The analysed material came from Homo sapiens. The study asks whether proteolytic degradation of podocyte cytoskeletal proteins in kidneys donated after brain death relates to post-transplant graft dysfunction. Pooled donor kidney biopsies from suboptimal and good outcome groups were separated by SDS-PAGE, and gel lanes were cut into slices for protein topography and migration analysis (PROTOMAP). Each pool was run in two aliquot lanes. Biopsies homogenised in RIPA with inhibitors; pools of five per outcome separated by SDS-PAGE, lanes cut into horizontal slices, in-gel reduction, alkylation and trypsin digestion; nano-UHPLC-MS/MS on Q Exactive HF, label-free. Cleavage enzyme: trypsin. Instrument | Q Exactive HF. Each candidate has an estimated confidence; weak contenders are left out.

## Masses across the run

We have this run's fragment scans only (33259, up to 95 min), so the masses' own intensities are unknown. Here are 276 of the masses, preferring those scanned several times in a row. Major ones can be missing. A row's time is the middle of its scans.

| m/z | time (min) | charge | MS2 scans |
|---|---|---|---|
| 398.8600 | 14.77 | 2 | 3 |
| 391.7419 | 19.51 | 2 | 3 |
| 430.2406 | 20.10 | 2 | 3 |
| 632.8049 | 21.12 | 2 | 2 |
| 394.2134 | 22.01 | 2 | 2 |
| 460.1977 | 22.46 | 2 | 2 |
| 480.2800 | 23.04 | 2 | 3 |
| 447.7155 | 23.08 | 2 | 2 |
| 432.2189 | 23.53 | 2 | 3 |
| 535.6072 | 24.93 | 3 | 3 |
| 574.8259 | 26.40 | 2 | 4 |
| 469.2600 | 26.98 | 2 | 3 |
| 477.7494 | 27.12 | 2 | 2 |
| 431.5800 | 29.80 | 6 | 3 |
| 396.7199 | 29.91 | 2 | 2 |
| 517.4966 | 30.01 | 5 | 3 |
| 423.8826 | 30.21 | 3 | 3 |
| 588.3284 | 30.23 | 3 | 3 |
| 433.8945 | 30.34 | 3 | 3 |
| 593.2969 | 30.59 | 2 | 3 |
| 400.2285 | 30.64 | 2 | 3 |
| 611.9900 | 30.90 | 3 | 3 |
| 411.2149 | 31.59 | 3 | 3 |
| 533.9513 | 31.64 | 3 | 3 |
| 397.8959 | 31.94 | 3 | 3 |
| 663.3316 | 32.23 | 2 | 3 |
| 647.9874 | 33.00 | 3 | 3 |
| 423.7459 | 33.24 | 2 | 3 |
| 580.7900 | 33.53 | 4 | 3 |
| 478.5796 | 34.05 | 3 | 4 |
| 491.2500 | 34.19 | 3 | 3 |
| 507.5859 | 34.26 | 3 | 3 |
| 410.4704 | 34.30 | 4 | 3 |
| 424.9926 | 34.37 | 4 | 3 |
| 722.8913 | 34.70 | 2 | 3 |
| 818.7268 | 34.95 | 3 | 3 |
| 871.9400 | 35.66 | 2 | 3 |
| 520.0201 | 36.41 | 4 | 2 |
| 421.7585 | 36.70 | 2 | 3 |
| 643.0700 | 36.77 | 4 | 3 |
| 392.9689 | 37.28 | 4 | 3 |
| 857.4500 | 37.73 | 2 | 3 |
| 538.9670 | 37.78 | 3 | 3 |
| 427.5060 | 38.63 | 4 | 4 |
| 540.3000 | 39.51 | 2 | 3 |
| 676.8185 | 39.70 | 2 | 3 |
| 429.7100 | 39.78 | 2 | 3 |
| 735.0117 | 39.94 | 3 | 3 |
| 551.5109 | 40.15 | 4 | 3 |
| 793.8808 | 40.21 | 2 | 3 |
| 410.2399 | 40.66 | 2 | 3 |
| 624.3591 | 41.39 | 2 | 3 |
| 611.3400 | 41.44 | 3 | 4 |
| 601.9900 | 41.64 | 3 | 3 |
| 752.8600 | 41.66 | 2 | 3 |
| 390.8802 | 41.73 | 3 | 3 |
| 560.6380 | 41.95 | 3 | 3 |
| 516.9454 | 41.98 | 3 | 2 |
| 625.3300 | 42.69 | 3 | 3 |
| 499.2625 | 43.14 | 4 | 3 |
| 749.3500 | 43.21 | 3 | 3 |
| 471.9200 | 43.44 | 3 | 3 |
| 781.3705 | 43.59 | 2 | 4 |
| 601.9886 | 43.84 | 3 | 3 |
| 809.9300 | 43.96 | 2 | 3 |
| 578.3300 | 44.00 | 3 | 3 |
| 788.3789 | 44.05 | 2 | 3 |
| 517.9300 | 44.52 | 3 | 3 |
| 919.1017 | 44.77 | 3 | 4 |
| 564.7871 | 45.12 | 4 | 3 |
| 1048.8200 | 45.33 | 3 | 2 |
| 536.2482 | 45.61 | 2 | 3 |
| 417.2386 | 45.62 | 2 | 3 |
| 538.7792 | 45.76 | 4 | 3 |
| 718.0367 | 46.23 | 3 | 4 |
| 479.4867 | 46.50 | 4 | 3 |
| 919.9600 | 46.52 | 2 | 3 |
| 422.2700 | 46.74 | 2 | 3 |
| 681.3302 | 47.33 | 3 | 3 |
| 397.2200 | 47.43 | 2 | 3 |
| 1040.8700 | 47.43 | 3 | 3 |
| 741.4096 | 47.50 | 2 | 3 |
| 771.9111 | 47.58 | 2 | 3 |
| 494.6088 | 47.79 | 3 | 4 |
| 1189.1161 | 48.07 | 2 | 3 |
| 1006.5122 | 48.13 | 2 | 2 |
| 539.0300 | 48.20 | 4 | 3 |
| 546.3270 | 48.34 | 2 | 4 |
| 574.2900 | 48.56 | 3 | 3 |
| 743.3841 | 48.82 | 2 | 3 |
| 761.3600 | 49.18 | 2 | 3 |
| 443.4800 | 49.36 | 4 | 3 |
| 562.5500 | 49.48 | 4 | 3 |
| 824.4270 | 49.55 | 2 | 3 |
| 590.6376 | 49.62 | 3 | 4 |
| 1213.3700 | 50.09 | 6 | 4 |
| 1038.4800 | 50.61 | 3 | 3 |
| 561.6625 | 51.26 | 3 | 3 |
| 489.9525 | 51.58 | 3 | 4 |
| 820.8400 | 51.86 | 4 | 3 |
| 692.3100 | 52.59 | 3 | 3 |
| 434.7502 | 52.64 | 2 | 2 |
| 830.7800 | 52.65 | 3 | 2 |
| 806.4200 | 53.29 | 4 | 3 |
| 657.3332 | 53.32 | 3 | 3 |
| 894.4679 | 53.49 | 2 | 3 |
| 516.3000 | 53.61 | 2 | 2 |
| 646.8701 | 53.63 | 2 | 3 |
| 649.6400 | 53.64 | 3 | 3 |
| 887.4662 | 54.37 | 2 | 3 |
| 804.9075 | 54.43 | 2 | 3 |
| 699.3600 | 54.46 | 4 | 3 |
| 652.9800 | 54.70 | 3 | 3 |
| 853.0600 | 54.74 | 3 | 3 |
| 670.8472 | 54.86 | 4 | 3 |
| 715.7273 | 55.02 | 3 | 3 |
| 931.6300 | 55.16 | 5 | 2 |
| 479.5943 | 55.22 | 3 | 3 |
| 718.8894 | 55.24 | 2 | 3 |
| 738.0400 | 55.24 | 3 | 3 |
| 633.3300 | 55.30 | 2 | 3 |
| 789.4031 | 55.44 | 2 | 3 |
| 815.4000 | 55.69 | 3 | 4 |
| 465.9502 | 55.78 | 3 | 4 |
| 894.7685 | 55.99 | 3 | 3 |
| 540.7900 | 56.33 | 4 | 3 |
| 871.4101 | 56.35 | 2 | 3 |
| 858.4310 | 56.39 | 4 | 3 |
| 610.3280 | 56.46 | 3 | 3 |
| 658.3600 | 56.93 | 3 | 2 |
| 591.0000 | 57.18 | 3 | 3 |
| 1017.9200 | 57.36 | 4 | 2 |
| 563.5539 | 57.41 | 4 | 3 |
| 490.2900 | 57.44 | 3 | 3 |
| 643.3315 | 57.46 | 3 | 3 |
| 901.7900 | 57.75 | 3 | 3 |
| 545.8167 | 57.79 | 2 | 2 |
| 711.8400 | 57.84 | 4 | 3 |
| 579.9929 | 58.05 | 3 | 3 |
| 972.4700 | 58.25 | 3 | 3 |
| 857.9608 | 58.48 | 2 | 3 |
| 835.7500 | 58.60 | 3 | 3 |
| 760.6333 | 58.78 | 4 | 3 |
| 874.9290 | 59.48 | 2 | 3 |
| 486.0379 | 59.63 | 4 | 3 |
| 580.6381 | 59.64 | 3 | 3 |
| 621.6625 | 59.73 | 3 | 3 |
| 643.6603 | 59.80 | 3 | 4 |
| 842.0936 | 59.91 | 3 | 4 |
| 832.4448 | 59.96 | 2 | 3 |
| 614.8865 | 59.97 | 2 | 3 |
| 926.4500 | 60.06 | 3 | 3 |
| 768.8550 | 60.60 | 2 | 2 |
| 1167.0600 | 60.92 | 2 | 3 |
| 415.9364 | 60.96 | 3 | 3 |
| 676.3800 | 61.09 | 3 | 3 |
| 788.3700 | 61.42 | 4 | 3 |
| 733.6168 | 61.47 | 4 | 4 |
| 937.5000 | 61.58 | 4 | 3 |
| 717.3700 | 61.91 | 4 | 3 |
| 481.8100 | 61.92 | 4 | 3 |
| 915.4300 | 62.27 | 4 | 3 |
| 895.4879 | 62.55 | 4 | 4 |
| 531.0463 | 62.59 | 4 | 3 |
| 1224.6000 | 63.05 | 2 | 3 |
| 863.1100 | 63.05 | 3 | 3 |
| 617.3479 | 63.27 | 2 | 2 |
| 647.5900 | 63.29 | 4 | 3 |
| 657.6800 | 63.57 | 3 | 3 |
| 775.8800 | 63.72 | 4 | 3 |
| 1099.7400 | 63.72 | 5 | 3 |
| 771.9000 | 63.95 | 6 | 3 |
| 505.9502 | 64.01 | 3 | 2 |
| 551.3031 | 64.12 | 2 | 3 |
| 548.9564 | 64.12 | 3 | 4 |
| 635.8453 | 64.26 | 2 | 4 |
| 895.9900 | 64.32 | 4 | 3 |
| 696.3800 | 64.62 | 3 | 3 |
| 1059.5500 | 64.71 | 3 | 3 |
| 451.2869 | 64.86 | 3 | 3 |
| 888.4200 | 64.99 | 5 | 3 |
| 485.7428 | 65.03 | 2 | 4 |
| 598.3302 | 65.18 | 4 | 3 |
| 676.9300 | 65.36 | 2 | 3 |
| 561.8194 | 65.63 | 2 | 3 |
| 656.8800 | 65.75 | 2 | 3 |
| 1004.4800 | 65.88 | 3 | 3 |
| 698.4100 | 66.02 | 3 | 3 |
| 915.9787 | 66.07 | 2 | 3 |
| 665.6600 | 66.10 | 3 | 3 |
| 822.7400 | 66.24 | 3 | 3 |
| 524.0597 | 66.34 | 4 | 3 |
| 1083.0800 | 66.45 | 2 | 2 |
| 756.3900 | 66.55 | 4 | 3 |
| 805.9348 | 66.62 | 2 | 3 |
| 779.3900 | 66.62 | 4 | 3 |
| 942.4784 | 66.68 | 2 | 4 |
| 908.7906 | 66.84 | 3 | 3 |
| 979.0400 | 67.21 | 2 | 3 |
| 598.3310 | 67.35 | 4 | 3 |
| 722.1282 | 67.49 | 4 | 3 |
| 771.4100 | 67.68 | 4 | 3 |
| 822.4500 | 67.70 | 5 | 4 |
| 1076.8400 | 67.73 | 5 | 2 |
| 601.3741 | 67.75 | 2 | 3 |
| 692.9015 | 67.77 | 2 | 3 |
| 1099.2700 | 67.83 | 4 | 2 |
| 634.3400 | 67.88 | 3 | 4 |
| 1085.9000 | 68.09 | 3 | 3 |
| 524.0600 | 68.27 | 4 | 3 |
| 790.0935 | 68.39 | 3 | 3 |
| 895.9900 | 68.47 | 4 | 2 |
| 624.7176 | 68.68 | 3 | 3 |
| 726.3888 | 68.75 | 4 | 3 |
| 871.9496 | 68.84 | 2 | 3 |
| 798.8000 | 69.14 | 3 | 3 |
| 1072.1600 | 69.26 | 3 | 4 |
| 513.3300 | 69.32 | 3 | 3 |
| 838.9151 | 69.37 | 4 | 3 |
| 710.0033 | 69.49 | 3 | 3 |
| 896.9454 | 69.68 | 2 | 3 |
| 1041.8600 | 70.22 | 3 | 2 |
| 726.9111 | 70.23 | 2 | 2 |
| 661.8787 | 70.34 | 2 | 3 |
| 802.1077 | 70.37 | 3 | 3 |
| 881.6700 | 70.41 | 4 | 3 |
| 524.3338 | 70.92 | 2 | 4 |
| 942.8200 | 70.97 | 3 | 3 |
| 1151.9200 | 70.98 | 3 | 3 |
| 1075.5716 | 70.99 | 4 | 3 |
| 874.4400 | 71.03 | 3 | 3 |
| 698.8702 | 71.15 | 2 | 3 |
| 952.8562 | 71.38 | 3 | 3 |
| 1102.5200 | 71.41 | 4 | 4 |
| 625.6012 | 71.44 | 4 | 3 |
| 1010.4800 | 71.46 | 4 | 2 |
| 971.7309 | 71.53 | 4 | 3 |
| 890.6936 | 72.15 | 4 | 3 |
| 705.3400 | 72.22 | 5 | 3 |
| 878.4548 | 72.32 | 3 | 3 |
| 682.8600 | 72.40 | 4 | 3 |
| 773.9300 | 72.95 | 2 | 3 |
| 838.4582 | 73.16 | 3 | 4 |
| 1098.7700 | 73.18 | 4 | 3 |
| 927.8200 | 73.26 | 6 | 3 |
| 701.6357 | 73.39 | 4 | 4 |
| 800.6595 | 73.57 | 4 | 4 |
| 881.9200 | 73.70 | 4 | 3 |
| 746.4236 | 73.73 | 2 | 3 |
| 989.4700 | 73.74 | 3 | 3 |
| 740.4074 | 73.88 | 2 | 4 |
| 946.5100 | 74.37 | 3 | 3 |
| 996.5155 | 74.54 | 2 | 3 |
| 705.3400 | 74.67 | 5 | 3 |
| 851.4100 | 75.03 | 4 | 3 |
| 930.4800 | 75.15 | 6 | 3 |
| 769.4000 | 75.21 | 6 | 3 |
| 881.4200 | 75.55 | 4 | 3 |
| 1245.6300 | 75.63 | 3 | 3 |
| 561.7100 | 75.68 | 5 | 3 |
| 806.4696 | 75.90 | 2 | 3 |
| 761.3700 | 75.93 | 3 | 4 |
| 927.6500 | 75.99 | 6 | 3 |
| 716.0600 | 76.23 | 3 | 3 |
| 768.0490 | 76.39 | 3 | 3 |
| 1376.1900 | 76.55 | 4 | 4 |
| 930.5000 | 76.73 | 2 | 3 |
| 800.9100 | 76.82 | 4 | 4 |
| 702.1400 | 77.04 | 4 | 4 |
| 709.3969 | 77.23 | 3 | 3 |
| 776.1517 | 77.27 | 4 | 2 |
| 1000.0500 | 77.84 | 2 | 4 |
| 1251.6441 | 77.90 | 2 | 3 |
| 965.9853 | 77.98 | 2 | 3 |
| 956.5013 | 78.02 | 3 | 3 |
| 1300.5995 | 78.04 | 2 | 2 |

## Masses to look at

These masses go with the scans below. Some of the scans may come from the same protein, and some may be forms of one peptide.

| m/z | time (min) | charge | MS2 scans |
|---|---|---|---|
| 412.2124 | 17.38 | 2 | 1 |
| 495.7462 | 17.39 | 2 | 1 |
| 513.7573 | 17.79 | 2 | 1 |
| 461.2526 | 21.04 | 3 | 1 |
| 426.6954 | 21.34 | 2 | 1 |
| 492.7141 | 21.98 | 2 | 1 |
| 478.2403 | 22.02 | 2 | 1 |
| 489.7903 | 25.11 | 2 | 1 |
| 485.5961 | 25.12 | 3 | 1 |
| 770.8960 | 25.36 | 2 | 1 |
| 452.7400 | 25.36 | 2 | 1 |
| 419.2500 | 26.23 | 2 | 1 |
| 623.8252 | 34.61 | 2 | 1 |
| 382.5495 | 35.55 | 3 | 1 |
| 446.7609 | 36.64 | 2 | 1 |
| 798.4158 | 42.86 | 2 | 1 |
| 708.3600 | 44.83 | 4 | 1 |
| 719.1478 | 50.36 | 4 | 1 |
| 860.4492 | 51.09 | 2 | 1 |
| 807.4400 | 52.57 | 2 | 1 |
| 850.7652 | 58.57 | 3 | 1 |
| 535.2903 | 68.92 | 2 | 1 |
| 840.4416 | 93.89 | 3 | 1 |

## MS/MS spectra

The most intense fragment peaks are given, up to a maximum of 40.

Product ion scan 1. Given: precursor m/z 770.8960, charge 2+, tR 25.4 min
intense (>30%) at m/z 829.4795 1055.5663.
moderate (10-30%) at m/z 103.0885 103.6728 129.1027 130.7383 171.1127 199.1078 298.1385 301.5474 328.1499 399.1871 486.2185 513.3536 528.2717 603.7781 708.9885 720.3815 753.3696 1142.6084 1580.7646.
Interpretation: TPEASPEPKDQTLK (0.90)
From: 26S proteasome non-ATPase regulatory subunit 1 (PSMD1, Q99460)
Peak assignments: 129.1027 y(1)-H2O; 171.1127 a(2); 199.1078 b(2); 298.1385 internal-PEA; 328.1499 b(3); 399.1871 b(4); 486.2185 b(5); 720.3815 y(13)²⁺; 829.4795 y(7); 1055.5663 y(9); 1142.6084 y(10)

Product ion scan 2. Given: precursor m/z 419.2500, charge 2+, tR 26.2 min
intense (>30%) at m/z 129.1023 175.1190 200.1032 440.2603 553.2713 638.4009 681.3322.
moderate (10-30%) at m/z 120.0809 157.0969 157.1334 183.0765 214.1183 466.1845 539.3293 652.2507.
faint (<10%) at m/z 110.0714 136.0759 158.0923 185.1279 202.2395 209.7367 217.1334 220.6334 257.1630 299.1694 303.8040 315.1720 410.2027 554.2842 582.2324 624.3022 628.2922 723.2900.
Interpretation: AQVVPPAR (0.99)
From: Conserved oligomeric Golgi complex subunit 1 (COG1, Q8WTW3)
Peak assignments: 158.0923 y(1)-NH3; 175.1190 y(1); 183.0765 b(2)-NH3; 200.1032 b(2); 220.6334 y(4)²⁺; 299.1694 b(3); 440.2603 y(4); 539.3293 y(5); 638.4009 y(6)

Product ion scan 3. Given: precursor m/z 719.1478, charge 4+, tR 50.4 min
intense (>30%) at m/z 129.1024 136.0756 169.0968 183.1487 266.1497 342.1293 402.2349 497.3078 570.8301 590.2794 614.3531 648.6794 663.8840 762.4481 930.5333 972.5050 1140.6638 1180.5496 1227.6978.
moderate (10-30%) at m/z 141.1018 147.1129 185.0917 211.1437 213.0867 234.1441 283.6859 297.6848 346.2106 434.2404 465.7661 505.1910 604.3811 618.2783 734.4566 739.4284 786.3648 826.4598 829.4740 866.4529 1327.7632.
Interpretation: ASKPLPPAPAPDEYLVSPITGEKIPASK (0.90)
From: Splicing factor 3A subunit 1 (SF3A1, Q15459)
Peak assignments: 129.1024 y(1)-H2O; 136.0756 Imm-Y; 141.1018 internal-PA-CO; 147.1129 y(1); 169.0968 internal-PA; 183.1487 internal-PL-CO; 185.0917 internal-SP; 211.1437 internal-PL; 213.0867 internal-PD; 234.1441 y(2); 266.1497 internal-PPA; 297.6848 b(6)²⁺; 342.1293 internal-PDE; 346.2106 b(7)²⁺; 402.2349 y(4); 434.2404 internal-PPAPA; 465.7661 b(10)²⁺; 497.3078 b(5); 505.1910 internal-PDEY; 570.8301 y(11)²⁺; 614.3531 y(12)²⁺; 618.2783 internal-PDEYL; 648.6794 y(18)³⁺; 663.8840 y(13)²⁺; 734.4566 a(8); 762.4481 b(8); 829.4740 y(8); 930.5333 b(10); 972.5050 y(18)²⁺; 1140.6638 y(11); 1227.6978 y(12)

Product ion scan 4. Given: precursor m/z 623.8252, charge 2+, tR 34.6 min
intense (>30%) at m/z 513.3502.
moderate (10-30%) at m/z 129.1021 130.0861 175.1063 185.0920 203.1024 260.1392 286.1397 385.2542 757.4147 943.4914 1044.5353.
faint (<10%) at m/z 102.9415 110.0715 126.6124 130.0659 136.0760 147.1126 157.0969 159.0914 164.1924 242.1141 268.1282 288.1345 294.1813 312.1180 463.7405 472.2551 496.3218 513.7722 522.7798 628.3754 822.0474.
Interpretation: TTTWEDPRLK (0.99)
From: E3 ubiquitin-protein ligase NEDD4-like (NEDD4L, Q96PU5) (or a close relative)
Peak assignments: 129.1021 y(1)-H2O; 130.0861 y(1)-NH3; 147.1126 y(1); 159.0914 Imm-W; 175.1063 a(2); 185.0920 b(2)-H2O; 203.1024 b(2); 260.1392 internal-TW-CO; 286.1397 b(3)-H2O; 288.1345 internal-TW; 463.7405 y(7)-NH3²⁺; 472.2551 y(7)²⁺; 496.3218 y(4)-NH3; 513.3502 y(4); 513.7722 y(8)-H2O²⁺; 522.7798 y(8)²⁺; 628.3754 y(5); 757.4147 y(6); 943.4914 y(7); 1044.5353 y(8)

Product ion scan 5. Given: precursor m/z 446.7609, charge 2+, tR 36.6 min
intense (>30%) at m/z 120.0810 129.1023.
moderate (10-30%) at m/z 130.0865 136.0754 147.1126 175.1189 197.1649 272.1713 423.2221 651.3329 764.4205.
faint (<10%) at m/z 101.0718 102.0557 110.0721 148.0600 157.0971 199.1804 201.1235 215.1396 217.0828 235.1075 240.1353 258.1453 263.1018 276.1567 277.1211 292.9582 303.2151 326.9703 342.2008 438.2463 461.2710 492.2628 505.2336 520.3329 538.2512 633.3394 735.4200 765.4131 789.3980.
Interpretation: KLLDFEK (0.99)
From: Cadherin-6 (CDH6, P55285)
Peak assignments: 102.0557 Imm-E; 120.0810 Imm-F; 129.1023 y(1)-H2O; 130.0865 y(1)-NH3; 147.1126 y(1); 235.1075 internal-DF-CO; 258.1453 y(2)-H2O; 263.1018 internal-DF; 276.1567 y(2); 342.2008 internal-LLD; 423.2221 y(3); 438.2463 prec-NH3²⁺; 538.2512 y(4); 651.3329 y(5); 764.4205 y(6)

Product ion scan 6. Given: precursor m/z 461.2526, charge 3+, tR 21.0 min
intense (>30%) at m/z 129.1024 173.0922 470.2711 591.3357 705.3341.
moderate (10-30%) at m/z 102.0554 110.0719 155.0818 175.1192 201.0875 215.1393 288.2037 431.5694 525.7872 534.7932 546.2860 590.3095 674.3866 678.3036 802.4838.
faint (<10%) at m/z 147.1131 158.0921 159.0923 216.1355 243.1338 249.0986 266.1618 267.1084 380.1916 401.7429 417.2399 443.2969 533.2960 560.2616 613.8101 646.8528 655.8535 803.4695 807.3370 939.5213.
Interpretation: AEIEHKKEELR (0.99)
From: Conserved oligomeric Golgi complex subunit 1 (COG1, Q8WTW3)
Peak assignments: 102.0554 Imm-E; 110.0719 Imm-H; 158.0921 y(1)-NH3; 173.0922 a(2); 175.1192 y(1); 201.0875 b(2); 215.1393 internal-EI-CO; 243.1338 internal-EI; 249.0986 internal-EH-H2O; 266.1618 internal-HK; 267.1084 internal-EH; 288.2037 y(2); 380.1916 internal-IEH; 401.7429 y(6)²⁺; 417.2399 y(3); 470.2711 y(7)²⁺; 525.7872 y(8)-H2O²⁺; 534.7932 y(8)²⁺; 546.2860 y(4); 591.3357 y(9)²⁺; 646.8528 y(10)-H2O²⁺; 655.8535 y(10)²⁺; 674.3866 y(5); 802.4838 y(6)

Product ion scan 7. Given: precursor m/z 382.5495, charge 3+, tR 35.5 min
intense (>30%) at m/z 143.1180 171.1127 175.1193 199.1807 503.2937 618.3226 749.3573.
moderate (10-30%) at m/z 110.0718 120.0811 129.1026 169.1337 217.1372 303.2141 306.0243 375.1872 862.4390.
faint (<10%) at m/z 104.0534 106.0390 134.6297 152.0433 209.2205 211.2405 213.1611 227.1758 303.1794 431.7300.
Interpretation: AVLLMDAEKR (0.99)
From: E3 ubiquitin-protein ligase NEDD4-like (NEDD4L, Q96PU5)
Peak assignments: 104.0534 Imm-M; 143.1180 a(2); 171.1127 b(2); 175.1193 y(1); 199.1807 internal-LL-CO; 213.1611 internal-VL; 227.1758 internal-LL; 303.2141 y(2); 375.1872 y(6)²⁺; 431.7300 y(7)²⁺; 503.2937 y(4); 618.3226 y(5); 749.3573 y(6); 862.4390 y(7)

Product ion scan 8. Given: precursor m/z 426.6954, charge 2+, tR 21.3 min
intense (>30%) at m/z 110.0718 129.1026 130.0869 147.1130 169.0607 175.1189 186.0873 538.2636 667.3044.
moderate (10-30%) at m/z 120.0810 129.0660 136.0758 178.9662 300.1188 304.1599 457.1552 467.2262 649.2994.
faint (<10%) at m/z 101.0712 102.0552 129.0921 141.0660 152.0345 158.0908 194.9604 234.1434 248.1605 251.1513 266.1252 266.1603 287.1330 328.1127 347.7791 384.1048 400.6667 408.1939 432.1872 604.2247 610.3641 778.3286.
Interpretation: GQEAYER (0.99)
From: Non-lysosomal glucosylceramidase (GBA2, Q9HCG7)
Peak assignments: 101.0712 Imm-Q; 102.0552 Imm-E; 136.0758 Imm-Y; 158.0908 a(2); 169.0607 b(2)-NH3; 175.1189 y(1); 186.0873 b(2); 287.1330 a(3); 304.1599 y(2); 467.2262 y(3); 538.2636 y(4); 649.2994 y(5)-H2O; 667.3044 y(5); 778.3286 y(6)-NH3

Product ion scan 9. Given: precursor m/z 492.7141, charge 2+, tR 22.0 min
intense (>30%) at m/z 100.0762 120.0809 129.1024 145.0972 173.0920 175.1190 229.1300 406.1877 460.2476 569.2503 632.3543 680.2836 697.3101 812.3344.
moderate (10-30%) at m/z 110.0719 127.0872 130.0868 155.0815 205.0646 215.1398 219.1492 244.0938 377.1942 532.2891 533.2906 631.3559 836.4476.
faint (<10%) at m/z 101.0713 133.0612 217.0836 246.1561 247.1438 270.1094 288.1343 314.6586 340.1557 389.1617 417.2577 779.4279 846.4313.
Interpretation: ATDQYC[Carbamidomethyl]AR (0.99)
From: Conserved oligomeric Golgi complex subunit 1 (COG1, Q8WTW3)
Peak assignments: 101.0713 Imm-Q; 145.0972 a(2); 155.0815 b(2)-H2O; 173.0920 b(2); 175.1190 y(1); 217.0836 internal-TD; 229.1300 y(2)-NH3; 244.0938 internal-DQ; 246.1561 y(2); 270.1094 b(3)-H2O; 389.1617 y(3)-NH3; 406.1877 y(3); 569.2503 y(4); 680.2836 y(5)-NH3; 697.3101 y(5); 812.3344 y(6)

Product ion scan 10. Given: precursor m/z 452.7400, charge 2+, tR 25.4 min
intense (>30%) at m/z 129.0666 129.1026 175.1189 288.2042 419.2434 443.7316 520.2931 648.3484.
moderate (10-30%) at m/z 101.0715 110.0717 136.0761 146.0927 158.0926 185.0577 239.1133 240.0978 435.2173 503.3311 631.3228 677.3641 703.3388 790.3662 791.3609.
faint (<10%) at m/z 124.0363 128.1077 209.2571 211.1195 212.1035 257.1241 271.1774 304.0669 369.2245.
Interpretation: QQQTMLR (0.90)
From: Phosphofurin acidic cluster sorting protein 1 (PACS1, Q6VY07)
Peak assignments: 101.0715 a(1); 158.0926 y(1)-NH3; 175.1189 y(1); 239.1133 b(2)-H2O; 240.0978 b(2)-NH3; 257.1241 b(2); 271.1774 y(2)-NH3; 288.2042 y(2); 419.2434 y(3); 443.7316 prec-H2O²⁺; 520.2931 y(4); 631.3228 y(5)-NH3; 648.3484 y(5)

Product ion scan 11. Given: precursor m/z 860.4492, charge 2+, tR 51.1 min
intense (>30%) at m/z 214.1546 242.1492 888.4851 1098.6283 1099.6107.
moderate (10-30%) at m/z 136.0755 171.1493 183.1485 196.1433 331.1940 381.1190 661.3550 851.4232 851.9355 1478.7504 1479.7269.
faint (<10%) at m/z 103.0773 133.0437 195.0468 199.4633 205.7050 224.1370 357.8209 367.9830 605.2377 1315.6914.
Interpretation: QIYGC[Carbamidomethyl]PLGGIGGGTITR (0.90)
From: Non-lysosomal glucosylceramidase (GBA2, Q9HCG7)
Peak assignments: 133.0437 Imm-C(cam); 136.0755 Imm-Y; 214.1546 a(2); 224.1370 b(2)-H2O; 242.1492 b(2); 605.2377 b(5)-NH3; 661.3550 y(7); 851.9355 prec-NH3²⁺; 888.4851 y(10); 1098.6283 y(12); 1315.6914 y(14); 1478.7504 y(15)

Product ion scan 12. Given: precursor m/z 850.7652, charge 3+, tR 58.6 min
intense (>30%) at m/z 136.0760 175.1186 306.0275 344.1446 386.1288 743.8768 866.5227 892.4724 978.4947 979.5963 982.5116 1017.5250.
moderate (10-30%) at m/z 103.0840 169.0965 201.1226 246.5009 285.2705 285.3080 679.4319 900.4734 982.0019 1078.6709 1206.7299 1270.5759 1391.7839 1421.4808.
Interpretation: DSNSLAYYNMANGAVIHLALKER (0.90)
From: Splicing factor 3A subunit 1 (SF3A1, Q15459)
Peak assignments: 136.0760 Imm-Y; 175.1186 y(1); 201.1226 internal-SL; 386.1288 b(4)-H2O; 866.5227 y(7); 900.4734 y(16)²⁺; 979.5963 y(8); 982.0019 y(17)²⁺; 982.5116 y(17)²⁺ isotope; 1017.5250 y(18)²⁺; 1078.6709 y(9); 1206.7299 y(11); 1391.7839 y(13)

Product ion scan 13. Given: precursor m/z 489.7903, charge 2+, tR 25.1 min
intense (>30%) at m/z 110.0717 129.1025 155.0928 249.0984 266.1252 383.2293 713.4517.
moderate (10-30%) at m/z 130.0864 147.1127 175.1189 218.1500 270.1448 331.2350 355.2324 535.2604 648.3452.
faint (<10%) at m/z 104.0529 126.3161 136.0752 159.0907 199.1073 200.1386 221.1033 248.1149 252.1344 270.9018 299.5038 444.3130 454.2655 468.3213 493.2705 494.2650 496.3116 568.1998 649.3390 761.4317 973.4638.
Interpretation: HQPTAIIAK (0.99)
From: Transketolase (TKT, P29401)
Peak assignments: 110.0717 Imm-H; 129.1025 y(1)-H2O; 130.0864 y(1)-NH3; 147.1127 y(1); 199.1073 internal-PT; 200.1386 y(2)-H2O; 218.1500 y(2); 248.1149 b(2)-H2O; 249.0984 b(2)-NH3; 252.1344 internal-PTA-H2O; 266.1252 b(2); 270.1448 internal-PTA; 331.2350 y(3); 383.2293 internal-PTAI; 444.3130 y(4); 496.3116 internal-PTAII; 535.2604 b(5); 648.3452 b(6); 713.4517 y(7); 761.4317 b(7)

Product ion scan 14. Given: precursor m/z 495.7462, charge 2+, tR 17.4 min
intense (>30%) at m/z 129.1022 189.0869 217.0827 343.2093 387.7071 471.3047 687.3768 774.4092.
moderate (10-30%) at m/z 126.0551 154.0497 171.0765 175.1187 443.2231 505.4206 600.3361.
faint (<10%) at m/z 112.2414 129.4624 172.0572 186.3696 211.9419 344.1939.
Interpretation: SESSEKPAR (0.99)
From: Conserved oligomeric Golgi complex subunit 1 (COG1, Q8WTW3)
Peak assignments: 175.1187 y(1); 189.0869 a(2); 217.0827 b(2); 343.2093 y(3); 344.1939 y(6)²⁺; 387.7071 y(7)²⁺; 443.2231 y(8)-H2O²⁺; 471.3047 y(4); 600.3361 y(5); 687.3768 y(6); 774.4092 y(7)

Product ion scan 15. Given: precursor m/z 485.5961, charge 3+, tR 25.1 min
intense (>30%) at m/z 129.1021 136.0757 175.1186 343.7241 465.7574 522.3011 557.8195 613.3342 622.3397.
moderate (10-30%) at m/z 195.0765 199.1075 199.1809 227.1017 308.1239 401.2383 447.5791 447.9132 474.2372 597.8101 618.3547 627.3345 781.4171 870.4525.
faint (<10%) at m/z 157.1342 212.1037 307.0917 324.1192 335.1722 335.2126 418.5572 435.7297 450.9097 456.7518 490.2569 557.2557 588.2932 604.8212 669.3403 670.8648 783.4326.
Interpretation: NPEAIEDNKLRR (0.99)
From: Cadherin-6 (CDH6, P55285)
Peak assignments: 175.1186 y(1); 195.0765 b(2)-NH3; 199.1075 internal-PE-CO; 212.1037 b(2); 227.1017 internal-PE; 324.1192 b(3)-NH3; 335.2126 y(5)-NH3²⁺; 343.7241 y(5)²⁺; 401.2383 y(6)²⁺; 447.5791 y(11)³⁺; 456.7518 y(7)-H2O²⁺; 465.7574 y(7)²⁺; 522.3011 y(8)²⁺; 557.8195 y(9)²⁺; 613.3342 y(10)-H2O²⁺; 622.3397 y(10)²⁺; 670.8648 y(11)²⁺

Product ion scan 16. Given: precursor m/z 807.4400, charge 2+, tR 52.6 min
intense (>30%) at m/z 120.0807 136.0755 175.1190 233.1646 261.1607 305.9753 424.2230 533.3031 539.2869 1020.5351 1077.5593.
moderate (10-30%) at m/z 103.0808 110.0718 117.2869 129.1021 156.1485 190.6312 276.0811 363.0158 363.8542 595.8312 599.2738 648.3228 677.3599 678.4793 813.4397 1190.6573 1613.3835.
Interpretation: FLYLGPFKDSATVR (0.99)
From: Cadherin-6 (CDH6, P55285)
Peak assignments: 120.0807 Imm-F; 136.0755 Imm-Y; 175.1190 y(1); 233.1646 a(2); 261.1607 b(2); 424.2230 b(3); 533.3031 y(5); 539.2869 y(10)²⁺; 595.8312 y(11)²⁺; 648.3228 y(6); 677.3599 y(12)²⁺; 1020.5351 y(9); 1077.5593 y(10); 1190.6573 y(11)

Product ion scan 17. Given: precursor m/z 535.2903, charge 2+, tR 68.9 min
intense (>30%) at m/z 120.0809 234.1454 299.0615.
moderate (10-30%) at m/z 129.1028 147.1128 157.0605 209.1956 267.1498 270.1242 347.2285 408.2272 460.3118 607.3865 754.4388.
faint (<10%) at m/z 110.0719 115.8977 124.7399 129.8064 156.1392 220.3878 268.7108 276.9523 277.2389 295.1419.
Interpretation: EWFFLISK (0.50) / EWFFLLSK (0.50)
From: E3 ubiquitin-protein ligase NEDD4-like (NEDD4L, Q96PU5) (or a close relative)
Peak assignments, taking the likeliest candidate: 120.0809 Imm-F; 129.1028 y(1)-H2O; 147.1128 y(1); 234.1454 y(2); 267.1498 internal-FF-CO; 295.1419 internal-FF; 347.2285 y(3); 408.2272 internal-FFL; 460.3118 y(4); 607.3865 y(5); 754.4388 y(6)

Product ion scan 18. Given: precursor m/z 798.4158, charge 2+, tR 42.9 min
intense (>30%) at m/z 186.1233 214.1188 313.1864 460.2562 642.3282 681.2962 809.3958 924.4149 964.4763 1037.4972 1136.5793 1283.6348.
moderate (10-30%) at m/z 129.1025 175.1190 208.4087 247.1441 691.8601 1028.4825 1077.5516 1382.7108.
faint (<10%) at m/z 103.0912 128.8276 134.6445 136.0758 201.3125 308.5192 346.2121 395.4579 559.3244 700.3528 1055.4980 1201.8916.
Interpretation: NVVFVIDKSGSMSGR (0.99)
From: Inter-alpha-trypsin inhibitor heavy chain H4 (ITIH4, Q14624)
Peak assignments: 175.1190 y(1); 186.1233 a(2); 214.1188 b(2); 247.1441 internal-VF; 313.1864 b(3); 346.2121 internal-VVF; 460.2562 b(4); 559.3244 b(5); 642.3282 y(12)²⁺; 681.2962 y(7); 691.8601 y(13)²⁺; 809.3958 y(8); 924.4149 y(9); 1037.4972 y(10); 1136.5793 y(11); 1283.6348 y(12); 1382.7108 y(13)

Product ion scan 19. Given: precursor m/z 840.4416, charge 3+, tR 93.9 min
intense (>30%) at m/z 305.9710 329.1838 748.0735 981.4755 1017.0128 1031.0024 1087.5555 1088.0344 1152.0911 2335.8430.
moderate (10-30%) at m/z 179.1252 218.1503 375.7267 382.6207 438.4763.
Interpretation: TALLNMDRENREQYQVVIQAK (0.60) / something else (0.40)
From: Cadherin-6 (CDH6, P55285), if the peptide is right
Peak assignments: 218.1503 y(2); 329.1838 y(3)-NH3; 981.4755 b(16)²⁺; 1031.0024 b(17)²⁺; 1087.5555 b(18)²⁺

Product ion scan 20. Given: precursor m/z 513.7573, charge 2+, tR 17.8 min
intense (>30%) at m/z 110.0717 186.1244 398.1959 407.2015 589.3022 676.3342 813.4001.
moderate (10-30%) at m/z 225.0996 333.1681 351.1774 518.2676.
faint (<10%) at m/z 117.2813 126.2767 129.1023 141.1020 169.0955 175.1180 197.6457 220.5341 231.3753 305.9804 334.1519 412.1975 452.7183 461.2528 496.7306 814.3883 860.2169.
Interpretation: NVHSAGAAGSR (0.99)
From: a variant or close relative of Inter-alpha-trypsin inhibitor heavy chain H4 (ITIH4, Q14624)
Peak assignments: 110.0717 Imm-H; 175.1180 y(1); 186.1244 a(2); 225.0996 internal-HS; 333.1681 b(3)-H2O; 334.1519 b(3)-NH3; 351.1774 b(3); 398.1959 y(9)-H2O²⁺; 407.2015 y(9)²⁺; 461.2528 y(5); 518.2676 y(6); 589.3022 y(7); 676.3342 y(8); 813.4001 y(9)

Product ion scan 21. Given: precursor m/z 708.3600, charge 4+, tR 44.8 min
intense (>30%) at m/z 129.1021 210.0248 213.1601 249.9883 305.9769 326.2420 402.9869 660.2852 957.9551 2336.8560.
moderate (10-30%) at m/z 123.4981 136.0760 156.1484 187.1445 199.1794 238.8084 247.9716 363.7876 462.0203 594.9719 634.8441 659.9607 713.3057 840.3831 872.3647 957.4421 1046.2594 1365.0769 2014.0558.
Interpretation: unassigned

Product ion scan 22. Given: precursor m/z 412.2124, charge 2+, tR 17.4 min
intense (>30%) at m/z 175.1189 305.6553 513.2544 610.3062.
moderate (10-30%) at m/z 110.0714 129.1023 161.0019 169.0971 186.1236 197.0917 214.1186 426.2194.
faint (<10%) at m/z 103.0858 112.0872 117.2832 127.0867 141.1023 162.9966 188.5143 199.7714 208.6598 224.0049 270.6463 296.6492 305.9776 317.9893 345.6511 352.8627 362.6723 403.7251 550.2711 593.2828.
Interpretation: VNPSNHR (0.99)
From: E3 ubiquitin-protein ligase NEDD4-like (NEDD4L, Q96PU5)
Peak assignments: 110.0714 Imm-H; 112.0872 Imm-R-NH3; 175.1189 y(1); 186.1236 a(2); 197.0917 b(2)-NH3; 214.1186 b(2); 296.6492 y(5)-H2O²⁺; 305.6553 y(5)²⁺; 362.6723 y(6)²⁺; 426.2194 y(3); 513.2544 y(4); 593.2828 y(5)-NH3; 610.3062 y(5)

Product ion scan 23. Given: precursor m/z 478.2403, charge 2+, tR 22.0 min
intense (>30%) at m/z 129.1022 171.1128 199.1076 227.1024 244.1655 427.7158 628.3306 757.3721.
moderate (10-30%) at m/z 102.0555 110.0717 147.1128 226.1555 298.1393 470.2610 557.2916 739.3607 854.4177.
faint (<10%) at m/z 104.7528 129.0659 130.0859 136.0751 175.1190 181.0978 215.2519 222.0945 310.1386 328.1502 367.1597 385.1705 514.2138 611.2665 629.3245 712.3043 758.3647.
Relative to scan 1, this peptide measures about 585.31 Da lighter. The peaks in common include scan 1's b(2) and b(3). Shifted by that mass, divided by the ion's charge: scan 1's y(7) to 244.1655 (y(2) here), y(9) to 470.2610 (y(4) here), y(10) to 557.2916 (y(5) here), y(13)²⁺ to 427.7158 (y(8)²⁺ here).
Interpretation: TPEASPEPK (0.99)
From: 26S proteasome non-ATPase regulatory subunit 1 (PSMD1, Q99460)
Peak assignments: 102.0555 Imm-E; 129.1022 y(1)-H2O; 130.0859 y(1)-NH3; 147.1128 y(1); 171.1128 a(2); 181.0978 b(2)-H2O; 199.1076 b(2); 226.1555 y(2)-H2O; 227.1024 internal-PE; 244.1655 y(2); 298.1393 internal-PEA; 310.1386 b(3)-H2O; 328.1502 b(3); 385.1705 internal-PEAS; 427.7158 y(8)²⁺; 470.2610 y(4); 557.2916 y(5); 611.2665 internal-PEASPE; 628.3306 y(6); 739.3607 y(7)-H2O; 757.3721 y(7); 854.4177 y(8)

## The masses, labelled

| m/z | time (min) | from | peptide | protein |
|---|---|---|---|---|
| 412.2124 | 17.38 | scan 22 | VNPSNHR | NEDD4L |
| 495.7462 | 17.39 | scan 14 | SESSEKPAR | COG1 |
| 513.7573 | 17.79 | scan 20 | NVHSAGAAGSR | a variant or close relative of ITIH4 |
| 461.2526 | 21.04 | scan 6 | AEIEHKKEELR | COG1 |
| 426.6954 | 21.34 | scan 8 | GQEAYER | GBA2 |
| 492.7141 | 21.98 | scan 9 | ATDQYC[Carbamidomethyl]AR | COG1 |
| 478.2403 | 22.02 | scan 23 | TPEASPEPK | PSMD1 |
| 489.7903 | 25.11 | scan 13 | HQPTAIIAK | TKT |
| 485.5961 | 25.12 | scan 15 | NPEAIEDNKLRR | CDH6 |
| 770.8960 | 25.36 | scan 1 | TPEASPEPKDQTLK | PSMD1 |
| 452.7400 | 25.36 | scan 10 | QQQTMLR | PACS1 |
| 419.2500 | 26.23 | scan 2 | AQVVPPAR | COG1 |
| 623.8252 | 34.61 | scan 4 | TTTWEDPRLK | NEDD4L (or a close relative) |
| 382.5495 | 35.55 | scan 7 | AVLLMDAEKR | NEDD4L |
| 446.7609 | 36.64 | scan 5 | KLLDFEK | CDH6 |
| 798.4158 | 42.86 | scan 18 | NVVFVIDKSGSMSGR | ITIH4 |
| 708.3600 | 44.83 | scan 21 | unassigned | - |
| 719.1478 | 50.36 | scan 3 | ASKPLPPAPAPDEYLVSPITGEKIPASK | SF3A1 |
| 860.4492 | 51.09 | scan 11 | QIYGC[Carbamidomethyl]PLGGIGGGTITR | GBA2 |
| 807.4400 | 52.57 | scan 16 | FLYLGPFKDSATVR | CDH6 |
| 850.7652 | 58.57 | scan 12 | DSNSLAYYNMANGAVIHLALKER | SF3A1 |
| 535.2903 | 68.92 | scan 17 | EWFFLISK (I or L uncertain) | NEDD4L (or a close relative) |
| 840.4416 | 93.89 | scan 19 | TALLNMDRENREQYQVVIQAK (uncertain) | CDH6, if the peptide is right |

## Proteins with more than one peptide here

- Scans 1 and 23: 2 peptides of 26S proteasome non-ATPase regulatory subunit 1 (PSMD1, Q99460). These scans cover residues 311-324 of its 953 residues.
- Scans 2, 6, 9 and 14: 4 peptides of Conserved oligomeric Golgi complex subunit 1 (COG1, Q8WTW3). These scans cover residues 39-49, 82-89, 636-644 and 934-941 of its 980 residues.
- Scans 3 and 12: 2 peptides of Splicing factor 3A subunit 1 (SF3A1, Q15459). These scans cover residues 397-424 and 766-788 of its 793 residues.
- Scans 4, 7, 17 and 22: 4 peptides of E3 ubiquitin-protein ligase NEDD4-like (NEDD4L, Q96PU5). These scans cover residues 82-88, 522-531, 666-673 and 886-895 of its 975 residues. 2 of the peptides could also come from a close relative.
- Scans 5, 15 and 16: 3 peptides of Cadherin-6 (CDH6, P55285). These scans cover residues 333-339, 358-371 and 679-690 of its 790 residues. Scan 19 may belong here too.
- Scans 8 and 11: 2 peptides of Non-lysosomal glucosylceramidase (GBA2, Q9HCG7). These scans cover residues 148-164 and 722-728 of its 927 residues.
- Scans 18 and 20: 2 peptides of Inter-alpha-trypsin inhibitor heavy chain H4 (ITIH4, Q14624) or of its close relatives.